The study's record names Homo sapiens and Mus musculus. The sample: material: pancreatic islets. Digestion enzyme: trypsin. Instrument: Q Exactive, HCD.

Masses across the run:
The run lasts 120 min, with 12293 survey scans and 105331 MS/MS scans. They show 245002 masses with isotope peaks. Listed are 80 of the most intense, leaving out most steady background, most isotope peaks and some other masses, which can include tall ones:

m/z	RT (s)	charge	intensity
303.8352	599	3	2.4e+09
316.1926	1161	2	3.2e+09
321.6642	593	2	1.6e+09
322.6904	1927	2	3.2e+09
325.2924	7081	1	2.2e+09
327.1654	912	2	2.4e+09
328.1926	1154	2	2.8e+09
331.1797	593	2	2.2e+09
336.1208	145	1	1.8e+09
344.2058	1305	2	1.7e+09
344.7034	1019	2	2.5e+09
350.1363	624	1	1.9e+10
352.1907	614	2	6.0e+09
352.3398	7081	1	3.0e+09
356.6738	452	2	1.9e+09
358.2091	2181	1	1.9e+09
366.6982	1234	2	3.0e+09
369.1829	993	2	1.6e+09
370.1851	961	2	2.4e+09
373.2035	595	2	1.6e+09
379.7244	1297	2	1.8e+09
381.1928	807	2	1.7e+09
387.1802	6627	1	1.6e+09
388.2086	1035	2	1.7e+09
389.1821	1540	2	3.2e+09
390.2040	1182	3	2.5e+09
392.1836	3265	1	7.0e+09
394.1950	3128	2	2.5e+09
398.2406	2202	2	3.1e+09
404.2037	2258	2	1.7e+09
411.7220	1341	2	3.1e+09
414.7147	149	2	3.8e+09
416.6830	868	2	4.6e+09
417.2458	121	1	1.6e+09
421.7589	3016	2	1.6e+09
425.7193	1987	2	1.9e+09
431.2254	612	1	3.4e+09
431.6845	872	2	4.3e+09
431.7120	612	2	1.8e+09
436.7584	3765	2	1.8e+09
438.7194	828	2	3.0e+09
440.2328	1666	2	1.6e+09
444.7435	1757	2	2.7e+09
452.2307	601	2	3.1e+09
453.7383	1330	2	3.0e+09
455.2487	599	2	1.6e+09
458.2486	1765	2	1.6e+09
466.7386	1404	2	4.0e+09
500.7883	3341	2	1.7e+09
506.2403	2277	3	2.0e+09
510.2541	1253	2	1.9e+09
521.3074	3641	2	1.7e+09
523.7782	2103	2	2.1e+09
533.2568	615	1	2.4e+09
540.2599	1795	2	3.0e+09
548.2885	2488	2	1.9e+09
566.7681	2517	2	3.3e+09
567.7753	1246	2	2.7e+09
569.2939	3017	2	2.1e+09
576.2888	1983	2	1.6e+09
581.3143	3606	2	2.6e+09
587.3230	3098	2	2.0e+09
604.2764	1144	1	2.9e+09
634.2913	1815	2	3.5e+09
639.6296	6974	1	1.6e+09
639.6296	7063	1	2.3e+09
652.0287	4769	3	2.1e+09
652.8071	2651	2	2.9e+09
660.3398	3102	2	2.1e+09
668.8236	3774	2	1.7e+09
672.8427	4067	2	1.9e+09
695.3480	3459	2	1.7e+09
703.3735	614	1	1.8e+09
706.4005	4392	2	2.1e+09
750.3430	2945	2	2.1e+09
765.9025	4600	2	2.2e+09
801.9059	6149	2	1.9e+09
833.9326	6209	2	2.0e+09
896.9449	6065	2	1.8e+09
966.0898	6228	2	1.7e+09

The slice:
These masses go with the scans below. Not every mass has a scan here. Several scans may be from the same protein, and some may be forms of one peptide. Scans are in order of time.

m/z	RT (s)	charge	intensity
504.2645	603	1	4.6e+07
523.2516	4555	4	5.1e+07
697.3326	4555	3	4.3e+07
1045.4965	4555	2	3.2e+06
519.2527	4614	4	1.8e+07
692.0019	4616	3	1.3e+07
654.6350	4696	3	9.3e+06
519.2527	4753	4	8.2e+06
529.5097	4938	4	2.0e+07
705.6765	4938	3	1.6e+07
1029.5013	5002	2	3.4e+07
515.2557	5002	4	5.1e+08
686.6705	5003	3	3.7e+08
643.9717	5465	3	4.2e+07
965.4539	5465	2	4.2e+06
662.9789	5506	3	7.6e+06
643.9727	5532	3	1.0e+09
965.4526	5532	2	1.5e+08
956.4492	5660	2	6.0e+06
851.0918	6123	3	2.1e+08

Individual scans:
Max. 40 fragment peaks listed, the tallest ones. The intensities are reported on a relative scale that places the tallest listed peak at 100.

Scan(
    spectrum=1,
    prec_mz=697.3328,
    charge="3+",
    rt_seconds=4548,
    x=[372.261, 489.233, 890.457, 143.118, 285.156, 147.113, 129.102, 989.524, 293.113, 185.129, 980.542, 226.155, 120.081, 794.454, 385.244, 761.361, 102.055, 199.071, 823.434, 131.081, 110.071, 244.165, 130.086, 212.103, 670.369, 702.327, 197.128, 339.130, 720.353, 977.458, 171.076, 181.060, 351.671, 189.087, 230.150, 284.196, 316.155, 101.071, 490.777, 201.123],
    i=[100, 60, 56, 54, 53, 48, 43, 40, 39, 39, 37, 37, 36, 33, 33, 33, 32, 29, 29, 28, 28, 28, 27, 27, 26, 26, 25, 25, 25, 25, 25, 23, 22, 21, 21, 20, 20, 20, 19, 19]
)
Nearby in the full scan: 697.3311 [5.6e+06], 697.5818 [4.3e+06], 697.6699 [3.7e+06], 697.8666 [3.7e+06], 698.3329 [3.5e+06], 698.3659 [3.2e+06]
Matched peaks:
* 102.055 = a1
* 110.071 = immonium H
* 120.081 = immonium F
* 129.102 = y1-H2O
* 130.086 = y1-NH3
* 147.113 = y1
* 189.087 = a2
* 199.071 = b2-H2O
* 284.196 = internal IGL
* 372.261 = y3
* 794.454 = y7
Ranking: {"ESGTDDFNVW[Dioxidation]IGLHDPKK": "35%"}
Protein: Lithostathine-1-alpha (REG1A, P05451), if the peptide is right

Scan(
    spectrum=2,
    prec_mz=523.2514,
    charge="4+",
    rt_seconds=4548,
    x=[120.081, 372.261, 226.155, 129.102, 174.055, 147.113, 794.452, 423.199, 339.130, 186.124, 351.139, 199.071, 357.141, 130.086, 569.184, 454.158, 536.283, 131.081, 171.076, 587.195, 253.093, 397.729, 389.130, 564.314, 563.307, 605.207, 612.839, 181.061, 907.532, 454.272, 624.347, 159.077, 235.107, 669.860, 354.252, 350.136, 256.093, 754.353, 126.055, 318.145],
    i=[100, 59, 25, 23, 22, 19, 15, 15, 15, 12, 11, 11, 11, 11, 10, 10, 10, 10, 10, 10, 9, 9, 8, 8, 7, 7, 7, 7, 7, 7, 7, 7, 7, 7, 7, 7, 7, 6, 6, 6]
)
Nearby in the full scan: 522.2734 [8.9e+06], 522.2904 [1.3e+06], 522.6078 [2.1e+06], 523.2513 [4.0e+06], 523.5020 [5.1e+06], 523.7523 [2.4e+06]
Matched peaks:
* 120.081 = immonium F
* 129.102 = y1-H2O
* 130.086 = y1-NH3
* 131.081 = internal GT-CO
* 147.113 = y1
* 159.077 = internal GT
* 199.071 = b2-H2O
* 226.155 = internal PK
* 253.093 = internal HD
* 256.093 = b3-H2O
* 318.145 = internal VW[Dioxidation]
* 354.252 = y3-H2O
* 357.141 = b4-H2O
* 372.261 = y3
* 389.130 = internal GTDD
* 397.729 = y7^2
* 423.199 = internal GLHD
* 454.272 = y8^2
* 563.307 = y9^2
* 587.195 = b6-H2O
* 605.207 = b6
* 612.839 = y10^2
* 624.347 = y5
* 669.860 = y11^2
* 794.452 = y7
* 907.532 = y8
Ranking: {"ESGTDDFNVW[Dioxidation]IGLHDPKK": "90%"}
Protein: Lithostathine-1-alpha (REG1A, P05451)

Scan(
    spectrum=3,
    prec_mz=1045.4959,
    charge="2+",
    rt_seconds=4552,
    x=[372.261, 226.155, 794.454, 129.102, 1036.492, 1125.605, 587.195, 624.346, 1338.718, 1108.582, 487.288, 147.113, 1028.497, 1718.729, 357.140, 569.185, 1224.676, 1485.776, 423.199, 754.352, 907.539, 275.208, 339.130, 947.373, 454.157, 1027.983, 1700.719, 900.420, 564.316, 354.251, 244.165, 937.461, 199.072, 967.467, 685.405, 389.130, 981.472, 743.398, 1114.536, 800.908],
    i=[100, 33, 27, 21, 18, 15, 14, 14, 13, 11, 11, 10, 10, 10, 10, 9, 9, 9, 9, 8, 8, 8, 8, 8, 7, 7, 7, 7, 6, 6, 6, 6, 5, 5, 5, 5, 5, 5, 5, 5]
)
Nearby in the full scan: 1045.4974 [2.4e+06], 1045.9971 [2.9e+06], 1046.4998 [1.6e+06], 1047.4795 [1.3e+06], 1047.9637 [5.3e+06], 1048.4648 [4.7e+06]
The same neutral mass as scan 2, at another charge and at about the same time. The peaks in common include that scan's y1, y3, y5, y7 and y8.
Matched peaks:
* 129.102 = y1-H2O
* 147.113 = y1
* 199.072 = b2-H2O
* 226.155 = internal PK
* 275.208 = y2
* 354.251 = y3-H2O
* 357.140 = b4-H2O
* 372.261 = y3
* 389.130 = internal GTDD
* 423.199 = internal GLHD
* 487.288 = y4
* 587.195 = b6-H2O
* 624.346 = y5
* 743.398 = y12^2
* 794.454 = y7
* 800.908 = y13^2
* 907.539 = y8
* 937.461 = y16^2
* 947.373 = b9-H2O
* 1036.492 = parent-H2O^2
* 1108.582 = y9-NH3
* 1125.605 = y9
* 1224.676 = y10
* 1338.718 = y11
* 1485.776 = y12
* 1700.719 = b15-H2O
* 1718.729 = b15
Ranking: {"ESGTDDFNVW[Dioxidation]IGLHDPKK": "90%"}
Protein: Lithostathine-1-alpha (REG1A, P05451)

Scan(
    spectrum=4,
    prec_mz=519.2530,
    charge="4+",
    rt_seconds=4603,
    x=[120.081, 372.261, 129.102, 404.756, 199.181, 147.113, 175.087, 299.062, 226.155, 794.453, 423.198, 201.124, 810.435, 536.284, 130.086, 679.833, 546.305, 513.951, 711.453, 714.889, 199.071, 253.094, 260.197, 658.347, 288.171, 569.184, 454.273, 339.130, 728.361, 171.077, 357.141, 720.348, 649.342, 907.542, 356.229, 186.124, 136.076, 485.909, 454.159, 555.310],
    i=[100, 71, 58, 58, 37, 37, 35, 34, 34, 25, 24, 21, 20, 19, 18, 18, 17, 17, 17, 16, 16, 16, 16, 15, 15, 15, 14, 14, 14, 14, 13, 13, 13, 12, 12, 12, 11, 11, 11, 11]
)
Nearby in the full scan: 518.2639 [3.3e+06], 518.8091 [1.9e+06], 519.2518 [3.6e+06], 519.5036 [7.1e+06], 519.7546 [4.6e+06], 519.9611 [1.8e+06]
Matched peaks:
* 120.081 = immonium F
* 129.102 = y1-H2O
* 130.086 = y1-NH3
* 147.113 = y1
* 199.071 = b2-H2O
* 357.141 = b4-H2O
* 372.261 = y3
* 423.198 = internal GLHD
* 454.273 = y8^2
* 546.305 = y9-H2O^2
* 555.310 = y9^2
* 794.453 = y7
* 907.542 = y8
Ranking: {"ESGTDDFNVW[Oxidation]IGLHDPKK": "40%"}
Protein: Lithostathine-1-alpha (REG1A, P05451), if the peptide is right

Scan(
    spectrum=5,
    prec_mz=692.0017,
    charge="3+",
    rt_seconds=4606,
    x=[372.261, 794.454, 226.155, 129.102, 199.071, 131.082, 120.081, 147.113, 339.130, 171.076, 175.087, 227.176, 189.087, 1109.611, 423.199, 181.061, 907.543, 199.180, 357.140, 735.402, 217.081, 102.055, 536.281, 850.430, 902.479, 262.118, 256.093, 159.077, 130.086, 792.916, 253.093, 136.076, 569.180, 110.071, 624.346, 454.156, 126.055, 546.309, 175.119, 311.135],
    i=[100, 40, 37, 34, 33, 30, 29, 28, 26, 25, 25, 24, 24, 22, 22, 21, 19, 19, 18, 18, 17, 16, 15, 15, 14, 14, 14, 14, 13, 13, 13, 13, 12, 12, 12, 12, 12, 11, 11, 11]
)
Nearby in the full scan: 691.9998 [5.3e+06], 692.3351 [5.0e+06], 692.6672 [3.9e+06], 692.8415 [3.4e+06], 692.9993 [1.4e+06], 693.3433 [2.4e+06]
Relative to scan 2, the neutral mass is about 15.99 Da lighter. Recurring here: that scan's y1, y3, y5, y7 and y8.
Matched peaks:
* 102.055 = a1
* 110.071 = immonium H
* 120.081 = immonium F
* 129.102 = y1-H2O
* 130.086 = y1-NH3
* 131.082 = internal GT-CO
* 147.113 = y1
* 159.077 = internal GT
* 189.087 = a2
* 199.071 = b2-H2O
* 217.081 = b2
* 226.155 = internal PK
* 253.093 = internal HD
* 256.093 = b3-H2O
* 262.118 = internal FN
* 357.140 = b4-H2O
* 372.261 = y3
* 423.199 = internal GLHD
* 546.309 = y9-H2O^2
* 624.346 = y5
* 735.402 = y12^2
* 792.916 = y13^2
* 794.454 = y7
* 850.430 = y14^2
* 907.543 = y8
* 1109.611 = y9
Ranking: {"ESGTDDFNVW[Oxidation]IGLHDPKK": "90%"}
Protein: Lithostathine-1-alpha (REG1A, P05451)

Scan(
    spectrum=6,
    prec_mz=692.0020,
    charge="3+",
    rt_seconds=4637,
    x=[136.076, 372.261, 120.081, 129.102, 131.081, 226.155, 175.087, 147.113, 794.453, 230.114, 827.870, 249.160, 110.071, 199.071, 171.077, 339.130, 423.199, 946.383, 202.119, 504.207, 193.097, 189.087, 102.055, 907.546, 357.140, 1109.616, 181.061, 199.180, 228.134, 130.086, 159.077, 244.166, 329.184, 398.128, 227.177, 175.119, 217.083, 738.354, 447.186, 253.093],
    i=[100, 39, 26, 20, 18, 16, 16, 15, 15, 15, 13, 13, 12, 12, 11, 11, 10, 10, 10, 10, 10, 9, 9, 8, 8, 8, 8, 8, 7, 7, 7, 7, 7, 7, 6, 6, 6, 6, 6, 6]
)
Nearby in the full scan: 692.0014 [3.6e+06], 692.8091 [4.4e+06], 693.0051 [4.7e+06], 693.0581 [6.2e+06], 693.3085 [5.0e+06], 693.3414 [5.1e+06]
Matched peaks:
* 102.055 = a1
* 110.071 = immonium H
* 120.081 = immonium F
* 129.102 = y1-H2O
* 130.086 = y1-NH3
* 147.113 = y1
* 189.087 = a2
* 199.071 = b2-H2O
* 217.083 = b2
* 357.140 = b4-H2O
* 372.261 = y3
* 423.199 = internal GLHD
* 794.453 = y7
* 907.546 = y8
* 1109.616 = y9
Ranking: {"ESGTDDFNVW[Oxidation]IGLHDPKK": "40%"}
Protein: Lithostathine-1-alpha (REG1A, P05451), if the peptide is right

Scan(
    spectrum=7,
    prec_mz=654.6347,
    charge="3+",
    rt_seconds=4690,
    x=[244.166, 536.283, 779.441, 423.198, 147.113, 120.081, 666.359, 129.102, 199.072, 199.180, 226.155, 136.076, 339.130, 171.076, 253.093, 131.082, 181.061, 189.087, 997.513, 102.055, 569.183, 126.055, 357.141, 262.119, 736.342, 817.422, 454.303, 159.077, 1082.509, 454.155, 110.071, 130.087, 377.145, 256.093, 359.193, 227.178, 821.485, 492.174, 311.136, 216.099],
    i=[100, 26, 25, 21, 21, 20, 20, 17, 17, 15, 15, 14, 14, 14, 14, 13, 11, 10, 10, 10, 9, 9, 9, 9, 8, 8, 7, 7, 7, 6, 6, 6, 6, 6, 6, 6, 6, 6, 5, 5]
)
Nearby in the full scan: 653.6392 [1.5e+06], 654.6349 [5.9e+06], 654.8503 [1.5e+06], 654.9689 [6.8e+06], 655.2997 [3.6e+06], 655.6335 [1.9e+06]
Matched peaks:
* 102.055 = a1
* 110.071 = immonium H
* 120.081 = immonium F
* 129.102 = y1-H2O
* 130.087 = y1-NH3
* 131.082 = internal GT-CO
* 147.113 = y1
* 159.077 = internal GT
* 189.087 = a2
* 199.072 = b2-H2O
* 226.155 = y2-H2O
* 244.166 = y2
* 253.093 = internal HD
* 256.093 = b3-H2O
* 262.119 = internal FN
* 357.141 = b4-H2O
* 359.193 = y3
* 377.145 = internal DFN
* 423.198 = internal GLHD
* 492.174 = internal DDFN
* 666.359 = y6
* 779.441 = y7
* 997.513 = y8
Ranking: {"ESGTDDFNVW[Dioxidation]IGLHDPK": "40%"}
Protein: Lithostathine-1-alpha (REG1A, P05451), if the peptide is right

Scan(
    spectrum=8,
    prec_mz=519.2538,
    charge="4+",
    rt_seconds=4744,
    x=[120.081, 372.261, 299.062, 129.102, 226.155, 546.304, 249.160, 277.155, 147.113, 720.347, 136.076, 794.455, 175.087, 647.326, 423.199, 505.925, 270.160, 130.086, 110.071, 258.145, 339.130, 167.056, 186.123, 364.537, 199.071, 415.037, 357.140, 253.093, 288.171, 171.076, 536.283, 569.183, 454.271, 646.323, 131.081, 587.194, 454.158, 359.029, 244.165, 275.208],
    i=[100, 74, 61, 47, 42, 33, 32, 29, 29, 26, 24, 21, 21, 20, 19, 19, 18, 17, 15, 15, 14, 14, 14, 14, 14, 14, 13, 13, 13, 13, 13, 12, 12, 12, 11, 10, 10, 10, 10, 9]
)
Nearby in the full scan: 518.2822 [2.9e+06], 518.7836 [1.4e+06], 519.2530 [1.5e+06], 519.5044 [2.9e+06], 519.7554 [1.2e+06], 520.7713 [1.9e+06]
Matched peaks:
* 110.071 = immonium H
* 120.081 = immonium F
* 129.102 = y1-H2O
* 130.086 = y1-NH3
* 147.113 = y1
* 199.071 = b2-H2O
* 275.208 = y2
* 357.140 = b4-H2O
* 372.261 = y3
* 423.199 = internal GLHD
* 454.271 = y8^2
* 546.304 = y9-H2O^2
* 587.194 = b6-H2O
* 794.455 = y7
Ranking: {"ESGTDDFNVW[Oxidation]IGLHDPKK": "35%"}
Protein: Lithostathine-1-alpha (REG1A, P05451), if the peptide is right

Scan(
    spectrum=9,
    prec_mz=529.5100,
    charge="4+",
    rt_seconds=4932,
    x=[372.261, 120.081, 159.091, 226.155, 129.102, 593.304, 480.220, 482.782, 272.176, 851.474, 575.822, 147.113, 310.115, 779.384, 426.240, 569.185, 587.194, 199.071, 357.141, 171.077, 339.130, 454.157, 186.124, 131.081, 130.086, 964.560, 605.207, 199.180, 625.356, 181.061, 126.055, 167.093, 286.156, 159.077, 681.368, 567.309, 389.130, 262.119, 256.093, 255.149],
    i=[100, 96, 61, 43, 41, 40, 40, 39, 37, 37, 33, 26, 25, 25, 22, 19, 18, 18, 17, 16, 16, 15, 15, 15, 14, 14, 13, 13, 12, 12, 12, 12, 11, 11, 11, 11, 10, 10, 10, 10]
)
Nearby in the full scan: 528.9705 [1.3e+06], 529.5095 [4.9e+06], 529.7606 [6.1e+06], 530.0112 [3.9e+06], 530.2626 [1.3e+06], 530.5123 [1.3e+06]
Matched peaks:
* 120.081 = immonium F
* 129.102 = y1-H2O
* 130.086 = y1-NH3
* 131.081 = internal GT-CO
* 147.113 = y1
* 159.077 = internal GT
* 159.091 = immonium W
* 199.071 = b2-H2O
* 226.155 = internal PK
* 256.093 = b3-H2O
* 262.119 = internal FN
* 286.156 = internal VW
* 310.115 = internal H[Carbamidomethyl]D
* 357.141 = b4-H2O
* 372.261 = y3
* 389.130 = internal GTDD
* 426.240 = y7^2
* 480.220 = internal GLH[Carbamidomethyl]D
* 482.782 = y8^2
* 567.309 = y9-NH3^2
* 575.822 = y9^2
* 587.194 = b6-H2O
* 605.207 = b6
* 625.356 = y10^2
* 681.368 = y5
* 851.474 = y7
* 964.560 = y8
Ranking: {"ESGTDDFNVWIGLH[Carbamidomethyl]DPKK": "35%"}
Protein: Lithostathine-1-alpha (REG1A, P05451), if the peptide is right

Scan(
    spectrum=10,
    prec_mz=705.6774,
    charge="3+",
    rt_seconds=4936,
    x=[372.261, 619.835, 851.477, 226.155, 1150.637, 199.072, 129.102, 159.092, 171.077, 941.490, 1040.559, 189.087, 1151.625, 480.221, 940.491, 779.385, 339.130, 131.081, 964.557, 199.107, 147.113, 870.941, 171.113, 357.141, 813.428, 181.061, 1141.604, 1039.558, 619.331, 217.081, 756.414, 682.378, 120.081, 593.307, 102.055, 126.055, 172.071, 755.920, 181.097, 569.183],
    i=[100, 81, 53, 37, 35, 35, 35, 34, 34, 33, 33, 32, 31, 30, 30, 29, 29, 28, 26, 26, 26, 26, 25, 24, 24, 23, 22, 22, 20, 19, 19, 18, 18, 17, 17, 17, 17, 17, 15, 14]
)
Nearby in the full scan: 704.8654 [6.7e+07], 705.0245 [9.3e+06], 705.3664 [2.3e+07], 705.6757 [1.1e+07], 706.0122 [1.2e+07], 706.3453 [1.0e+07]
Compared with scan 3, this peptide measures about 25.03 Da heavier. The peaks in common include scan 3's y1 and y3. Shifted by that mass, divided by the ion's charge: that scan's y9 to 1150.637, y12^2 to 755.920, y13^2 to 813.428.
Matched peaks:
* 102.055 = a1
* 120.081 = immonium F
* 129.102 = y1-H2O
* 147.113 = y1
* 159.092 = immonium W
* 171.113 = internal IG
* 189.087 = a2
* 199.072 = b2-H2O
* 217.081 = b2
* 226.155 = internal PK
* 357.141 = b4-H2O
* 372.261 = y3
* 480.221 = internal GLH[Carbamidomethyl]D
* 682.378 = y11^2
* 755.920 = y12^2
* 756.414 = y12^2 isotope
* 813.428 = y13^2
* 851.477 = y7
* 870.941 = y14^2
* 964.557 = y8
* 1150.637 = y9
Ranking: {"ESGTDDFNVWIGLH[Carbamidomethyl]DPKK": "65%", "ESGTDDFNVWIGLHD[Carbamidomethyl]PKK": "5%"}
Protein: Lithostathine-1-alpha (REG1A, P05451), if the peptide is right

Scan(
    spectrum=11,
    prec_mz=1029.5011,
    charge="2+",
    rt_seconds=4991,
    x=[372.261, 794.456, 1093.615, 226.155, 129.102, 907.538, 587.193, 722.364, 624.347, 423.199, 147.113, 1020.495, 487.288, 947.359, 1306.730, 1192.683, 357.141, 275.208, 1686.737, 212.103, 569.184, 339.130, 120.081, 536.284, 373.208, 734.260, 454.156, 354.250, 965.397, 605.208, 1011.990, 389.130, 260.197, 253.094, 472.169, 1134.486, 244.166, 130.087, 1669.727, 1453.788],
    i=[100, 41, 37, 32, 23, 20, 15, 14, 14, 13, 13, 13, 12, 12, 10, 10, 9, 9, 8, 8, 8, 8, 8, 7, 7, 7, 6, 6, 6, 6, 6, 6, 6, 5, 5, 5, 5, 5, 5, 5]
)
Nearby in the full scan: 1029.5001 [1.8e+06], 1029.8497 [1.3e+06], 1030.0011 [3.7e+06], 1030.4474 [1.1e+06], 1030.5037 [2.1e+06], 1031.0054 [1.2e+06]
Against scan 5, this peptide measures about 16.00 Da lighter. Recurring here: scan 5's y1, y3, y5, y7 and y8. Shifted by that mass: that scan's y9 to 1093.615.
Matched peaks:
* 120.081 = immonium F
* 129.102 = y1-H2O
* 130.087 = y1-NH3
* 147.113 = y1
* 226.155 = internal PK
* 253.094 = internal HD
* 275.208 = y2
* 354.250 = y3-H2O
* 357.141 = b4-H2O
* 372.261 = y3
* 389.130 = internal GTDD
* 423.199 = internal GLHD
* 472.169 = b5-H2O
* 487.288 = y4
* 587.193 = b6-H2O
* 605.208 = b6
* 624.347 = y5
* 734.260 = b7-H2O
* 794.456 = y7
* 907.538 = y8
* 1020.495 = parent-H2O^2
* 1093.615 = y9
* 1192.683 = y10
* 1306.730 = y11
* 1453.788 = y12
* 1669.727 = b15-NH3
* 1686.737 = b15
Ranking: {"ESGTDDFNVWIGLHDPKK": "99%"}
Protein: Lithostathine-1-alpha (REG1A, P05451)

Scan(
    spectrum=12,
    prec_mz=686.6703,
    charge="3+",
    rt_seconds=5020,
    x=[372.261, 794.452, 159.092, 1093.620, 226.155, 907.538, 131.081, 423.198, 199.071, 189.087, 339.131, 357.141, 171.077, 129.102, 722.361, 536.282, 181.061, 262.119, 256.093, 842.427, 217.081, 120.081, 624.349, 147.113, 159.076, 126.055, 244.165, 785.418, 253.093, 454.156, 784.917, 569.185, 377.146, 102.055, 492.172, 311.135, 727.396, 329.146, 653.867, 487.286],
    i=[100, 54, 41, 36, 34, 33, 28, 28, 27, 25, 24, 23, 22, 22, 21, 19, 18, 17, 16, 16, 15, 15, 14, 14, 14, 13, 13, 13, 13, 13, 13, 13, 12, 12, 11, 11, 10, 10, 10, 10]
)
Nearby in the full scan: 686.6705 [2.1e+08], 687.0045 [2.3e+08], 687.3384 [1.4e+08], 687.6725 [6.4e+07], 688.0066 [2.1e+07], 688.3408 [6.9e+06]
Same neutral mass as scan 11, at another charge and at about the same time. Shared peaks include that scan's y1, y3, y4, y5, y7, y8 and y9.
Matched peaks:
* 102.055 = a1
* 120.081 = immonium F
* 129.102 = y1-H2O
* 131.081 = internal GT-CO
* 147.113 = y1
* 159.076 = internal GT
* 159.092 = immonium W
* 189.087 = a2
* 199.071 = b2-H2O
* 217.081 = b2
* 226.155 = internal PK
* 253.093 = internal HD
* 256.093 = b3-H2O
* 262.119 = internal FN
* 357.141 = b4-H2O
* 372.261 = y3
* 377.146 = internal DFN
* 423.198 = internal GLHD
* 487.286 = y4
* 492.172 = internal DDFN
* 624.349 = y5
* 653.867 = y11^2
* 727.396 = y12^2
* 784.917 = y13^2
* 785.418 = y13^2 isotope
* 794.452 = y7
* 842.427 = y14^2
* 907.538 = y8
* 1093.620 = y9
Ranking: {"ESGTDDFNVWIGLHDPKK": "99%"}
Protein: Lithostathine-1-alpha (REG1A, P05451)

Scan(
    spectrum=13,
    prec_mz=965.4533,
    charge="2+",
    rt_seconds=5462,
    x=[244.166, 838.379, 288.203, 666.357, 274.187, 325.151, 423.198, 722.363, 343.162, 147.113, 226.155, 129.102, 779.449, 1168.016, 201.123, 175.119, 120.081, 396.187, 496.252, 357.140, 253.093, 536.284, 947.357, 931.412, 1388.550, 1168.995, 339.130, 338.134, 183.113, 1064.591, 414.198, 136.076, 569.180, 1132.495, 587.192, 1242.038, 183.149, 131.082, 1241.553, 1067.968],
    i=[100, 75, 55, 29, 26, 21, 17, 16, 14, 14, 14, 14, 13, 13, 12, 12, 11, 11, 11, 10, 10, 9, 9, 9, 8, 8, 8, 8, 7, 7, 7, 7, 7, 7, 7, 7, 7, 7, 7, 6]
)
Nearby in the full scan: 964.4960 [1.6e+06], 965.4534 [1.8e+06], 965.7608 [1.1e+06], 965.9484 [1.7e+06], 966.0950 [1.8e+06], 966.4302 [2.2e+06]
Relative to scan 11, the neutral mass is about 128.10 Da lighter. The peaks in common include scan 11's y1. Shifted by that mass: that scan's y3 to 244.166 (y2 here), y5 to 496.252 (y4 here), y7 to 666.357 (y6 here), y8 to 779.449 (y7 here), y10 to 1064.591 (y9 here).
Matched peaks:
* 120.081 = immonium F
* 129.102 = y1-H2O
* 147.113 = y1
* 226.155 = y2-H2O
* 244.166 = y2
* 357.140 = b4-H2O
* 423.198 = internal GLHD
* 496.252 = y4
* 587.192 = b6-H2O
* 666.357 = y6
* 779.449 = y7
* 1064.591 = y9
Ranking: {"ESGTDDFNVWIGLHDPK": "90%"}
Protein: Lithostathine-1-alpha (REG1A, P05451)

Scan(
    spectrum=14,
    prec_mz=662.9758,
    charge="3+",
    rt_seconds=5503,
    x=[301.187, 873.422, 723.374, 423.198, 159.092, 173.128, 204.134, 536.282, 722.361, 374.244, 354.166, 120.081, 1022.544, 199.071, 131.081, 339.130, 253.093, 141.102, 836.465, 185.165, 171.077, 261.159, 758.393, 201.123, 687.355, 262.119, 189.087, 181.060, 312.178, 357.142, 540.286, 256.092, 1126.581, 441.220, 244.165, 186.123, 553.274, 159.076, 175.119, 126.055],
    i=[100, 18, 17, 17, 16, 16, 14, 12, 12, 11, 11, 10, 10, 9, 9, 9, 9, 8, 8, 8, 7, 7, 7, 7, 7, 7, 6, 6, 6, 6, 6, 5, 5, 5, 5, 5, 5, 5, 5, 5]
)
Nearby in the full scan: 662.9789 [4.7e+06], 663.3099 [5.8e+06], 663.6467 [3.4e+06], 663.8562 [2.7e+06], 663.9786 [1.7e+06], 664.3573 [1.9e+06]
Matched peaks:
* 120.081 = immonium F
* 131.081 = internal GT-CO
* 159.076 = internal GT
* 159.092 = immonium W
* 186.123 = y1-H2O
* 189.087 = a2
* 199.071 = b2-H2O
* 204.134 = y1
* 253.093 = internal HD
* 256.092 = b3-H2O
* 262.119 = internal FN
* 301.187 = y2
* 357.142 = b4-H2O
* 423.198 = internal GLHD
* 553.274 = y4
* 723.374 = y6
* 836.465 = y7
* 1022.544 = y8
Ranking: {"ESGTDDFNVWIGLHDPK[Carbamidomethyl]": "35%"}
Protein: Lithostathine-1-alpha (REG1A, P05451), if the peptide is right

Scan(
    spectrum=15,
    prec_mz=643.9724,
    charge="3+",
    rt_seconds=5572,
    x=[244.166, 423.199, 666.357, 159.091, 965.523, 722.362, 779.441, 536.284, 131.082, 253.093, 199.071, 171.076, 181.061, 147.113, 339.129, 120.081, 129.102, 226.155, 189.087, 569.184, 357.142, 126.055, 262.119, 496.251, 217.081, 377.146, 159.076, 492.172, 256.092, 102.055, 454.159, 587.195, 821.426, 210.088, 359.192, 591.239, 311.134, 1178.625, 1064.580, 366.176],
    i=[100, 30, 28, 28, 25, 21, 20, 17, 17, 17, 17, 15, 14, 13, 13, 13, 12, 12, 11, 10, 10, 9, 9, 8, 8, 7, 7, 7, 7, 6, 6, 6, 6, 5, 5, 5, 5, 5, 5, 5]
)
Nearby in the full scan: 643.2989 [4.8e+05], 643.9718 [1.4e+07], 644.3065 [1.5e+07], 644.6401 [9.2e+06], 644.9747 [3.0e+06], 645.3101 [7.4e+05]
The same neutral mass as scan 13, at another charge, but 2 min later. Recurring here: that scan's y1, y2, y4, y6, y7 and y9.
Matched peaks:
* 102.055 = a1
* 120.081 = immonium F
* 129.102 = y1-H2O
* 131.082 = internal GT-CO
* 147.113 = y1
* 159.076 = internal GT
* 159.091 = immonium W
* 189.087 = a2
* 199.071 = b2-H2O
* 217.081 = b2
* 226.155 = y2-H2O
* 244.166 = y2
* 253.093 = internal HD
* 256.092 = b3-H2O
* 262.119 = internal FN
* 357.142 = b4-H2O
* 359.192 = y3
* 366.176 = internal LHD
* 377.146 = internal DFN
* 423.199 = internal GLHD
* 492.172 = internal DDFN
* 496.251 = y4
* 587.195 = b6-H2O
* 666.357 = y6
* 779.441 = y7
* 965.523 = y8
* 1064.580 = y9
* 1178.625 = y10
Ranking: {"ESGTDDFNVWIGLHDPK": "99%"}
Protein: Lithostathine-1-alpha (REG1A, P05451)

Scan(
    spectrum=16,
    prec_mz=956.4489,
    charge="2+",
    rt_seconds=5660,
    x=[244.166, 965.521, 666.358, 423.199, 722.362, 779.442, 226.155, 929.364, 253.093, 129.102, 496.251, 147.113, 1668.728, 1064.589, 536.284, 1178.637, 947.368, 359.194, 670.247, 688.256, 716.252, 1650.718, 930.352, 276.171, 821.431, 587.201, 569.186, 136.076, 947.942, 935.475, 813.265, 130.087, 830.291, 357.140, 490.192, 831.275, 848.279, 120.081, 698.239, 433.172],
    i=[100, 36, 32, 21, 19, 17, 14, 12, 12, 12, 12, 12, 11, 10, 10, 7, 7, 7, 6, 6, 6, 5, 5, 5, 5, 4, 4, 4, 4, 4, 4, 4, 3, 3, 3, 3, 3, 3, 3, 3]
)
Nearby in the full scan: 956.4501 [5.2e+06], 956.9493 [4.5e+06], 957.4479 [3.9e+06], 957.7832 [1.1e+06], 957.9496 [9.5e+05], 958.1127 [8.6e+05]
Matched peaks:
* 120.081 = immonium F
* 129.102 = y1-H2O
* 130.087 = y1-NH3
* 147.113 = y1
* 226.155 = y2-H2O
* 244.166 = y2
* 253.093 = internal HD
* 357.140 = b4-H2O
* 359.194 = y3
* 423.199 = internal GLHD
* 496.251 = y4
* 569.186 = b6-H2O
* 587.201 = b6
* 666.358 = y6
* 716.252 = b7-H2O
* 779.442 = y7
* 830.291 = b8-H2O
* 831.275 = b8-NH3
* 929.364 = b9-H2O
* 930.352 = b9-NH3
* 947.368 = b9
* 947.942 = parent-NH3^2
* 965.521 = y8
* 1064.589 = y9
* 1178.637 = y10
* 1650.718 = b15-H2O
* 1668.728 = b15
Ranking: {"ESGTD[Dehydrated]DFNVWIGLHDPK": "30%", "ESGTDD[Dehydrated]FNVWIGLHDPK": "30%", "ESGT[Dehydrated]DDFNVWIGLHDPK": "10%", "ES[Dehydrated]GTDDFNVWIGLHDPK": "10%"}
Protein: Lithostathine-1-alpha (REG1A, P05451), if the peptide is right

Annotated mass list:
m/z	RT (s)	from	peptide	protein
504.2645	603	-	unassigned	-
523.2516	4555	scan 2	ESGTDDFNVW[Dioxidation]IGLHDPKK	REG1A
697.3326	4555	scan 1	ESGTDDFNVW[Dioxidation]IGLHDPKK (only a guess)	REG1A, if the peptide is right
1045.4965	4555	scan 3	ESGTDDFNVW[Dioxidation]IGLHDPKK	REG1A
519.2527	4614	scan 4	ESGTDDFNVW[Oxidation]IGLHDPKK (only a guess)	REG1A, if the peptide is right
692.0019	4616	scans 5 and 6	ESGTDDFNVW[Oxidation]IGLHDPKK	REG1A
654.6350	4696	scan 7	ESGTDDFNVW[Dioxidation]IGLHDPK (only a guess)	REG1A, if the peptide is right
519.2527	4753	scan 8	ESGTDDFNVW[Oxidation]IGLHDPKK (only a guess)	REG1A, if the peptide is right
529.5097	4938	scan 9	ESGTDDFNVWIGLH[Carbamidomethyl]DPKK (only a guess)	REG1A, if the peptide is right
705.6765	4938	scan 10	ESGTDDFNVWIGLH[Carbamidomethyl]DPKK (uncertain)	REG1A, if the peptide is right
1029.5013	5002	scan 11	ESGTDDFNVWIGLHDPKK	REG1A
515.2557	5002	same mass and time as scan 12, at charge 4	ESGTDDFNVWIGLHDPKK	REG1A
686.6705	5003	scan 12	ESGTDDFNVWIGLHDPKK	REG1A
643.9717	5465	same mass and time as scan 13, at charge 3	ESGTDDFNVWIGLHDPK	REG1A
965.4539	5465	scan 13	ESGTDDFNVWIGLHDPK	REG1A
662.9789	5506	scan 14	ESGTDDFNVWIGLHDPK[Carbamidomethyl] (only a guess)	REG1A, if the peptide is right
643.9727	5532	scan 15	ESGTDDFNVWIGLHDPK	REG1A
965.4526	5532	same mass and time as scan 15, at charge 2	ESGTDDFNVWIGLHDPK	REG1A
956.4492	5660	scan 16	ESGTD[Dehydrated]DFNVWIGLHDPK (only a guess)	REG1A, if the peptide is right
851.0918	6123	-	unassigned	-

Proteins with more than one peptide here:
- Scans 2, 3, 5, 11, 12, 13 and 15: 2 peptides of Lithostathine-1-alpha (REG1A, P05451). These scans cover residues 90-107 of its 166 residues. Scans 1, 4, 6, 7, 8, 9, 10, 14 and 16 may belong here too.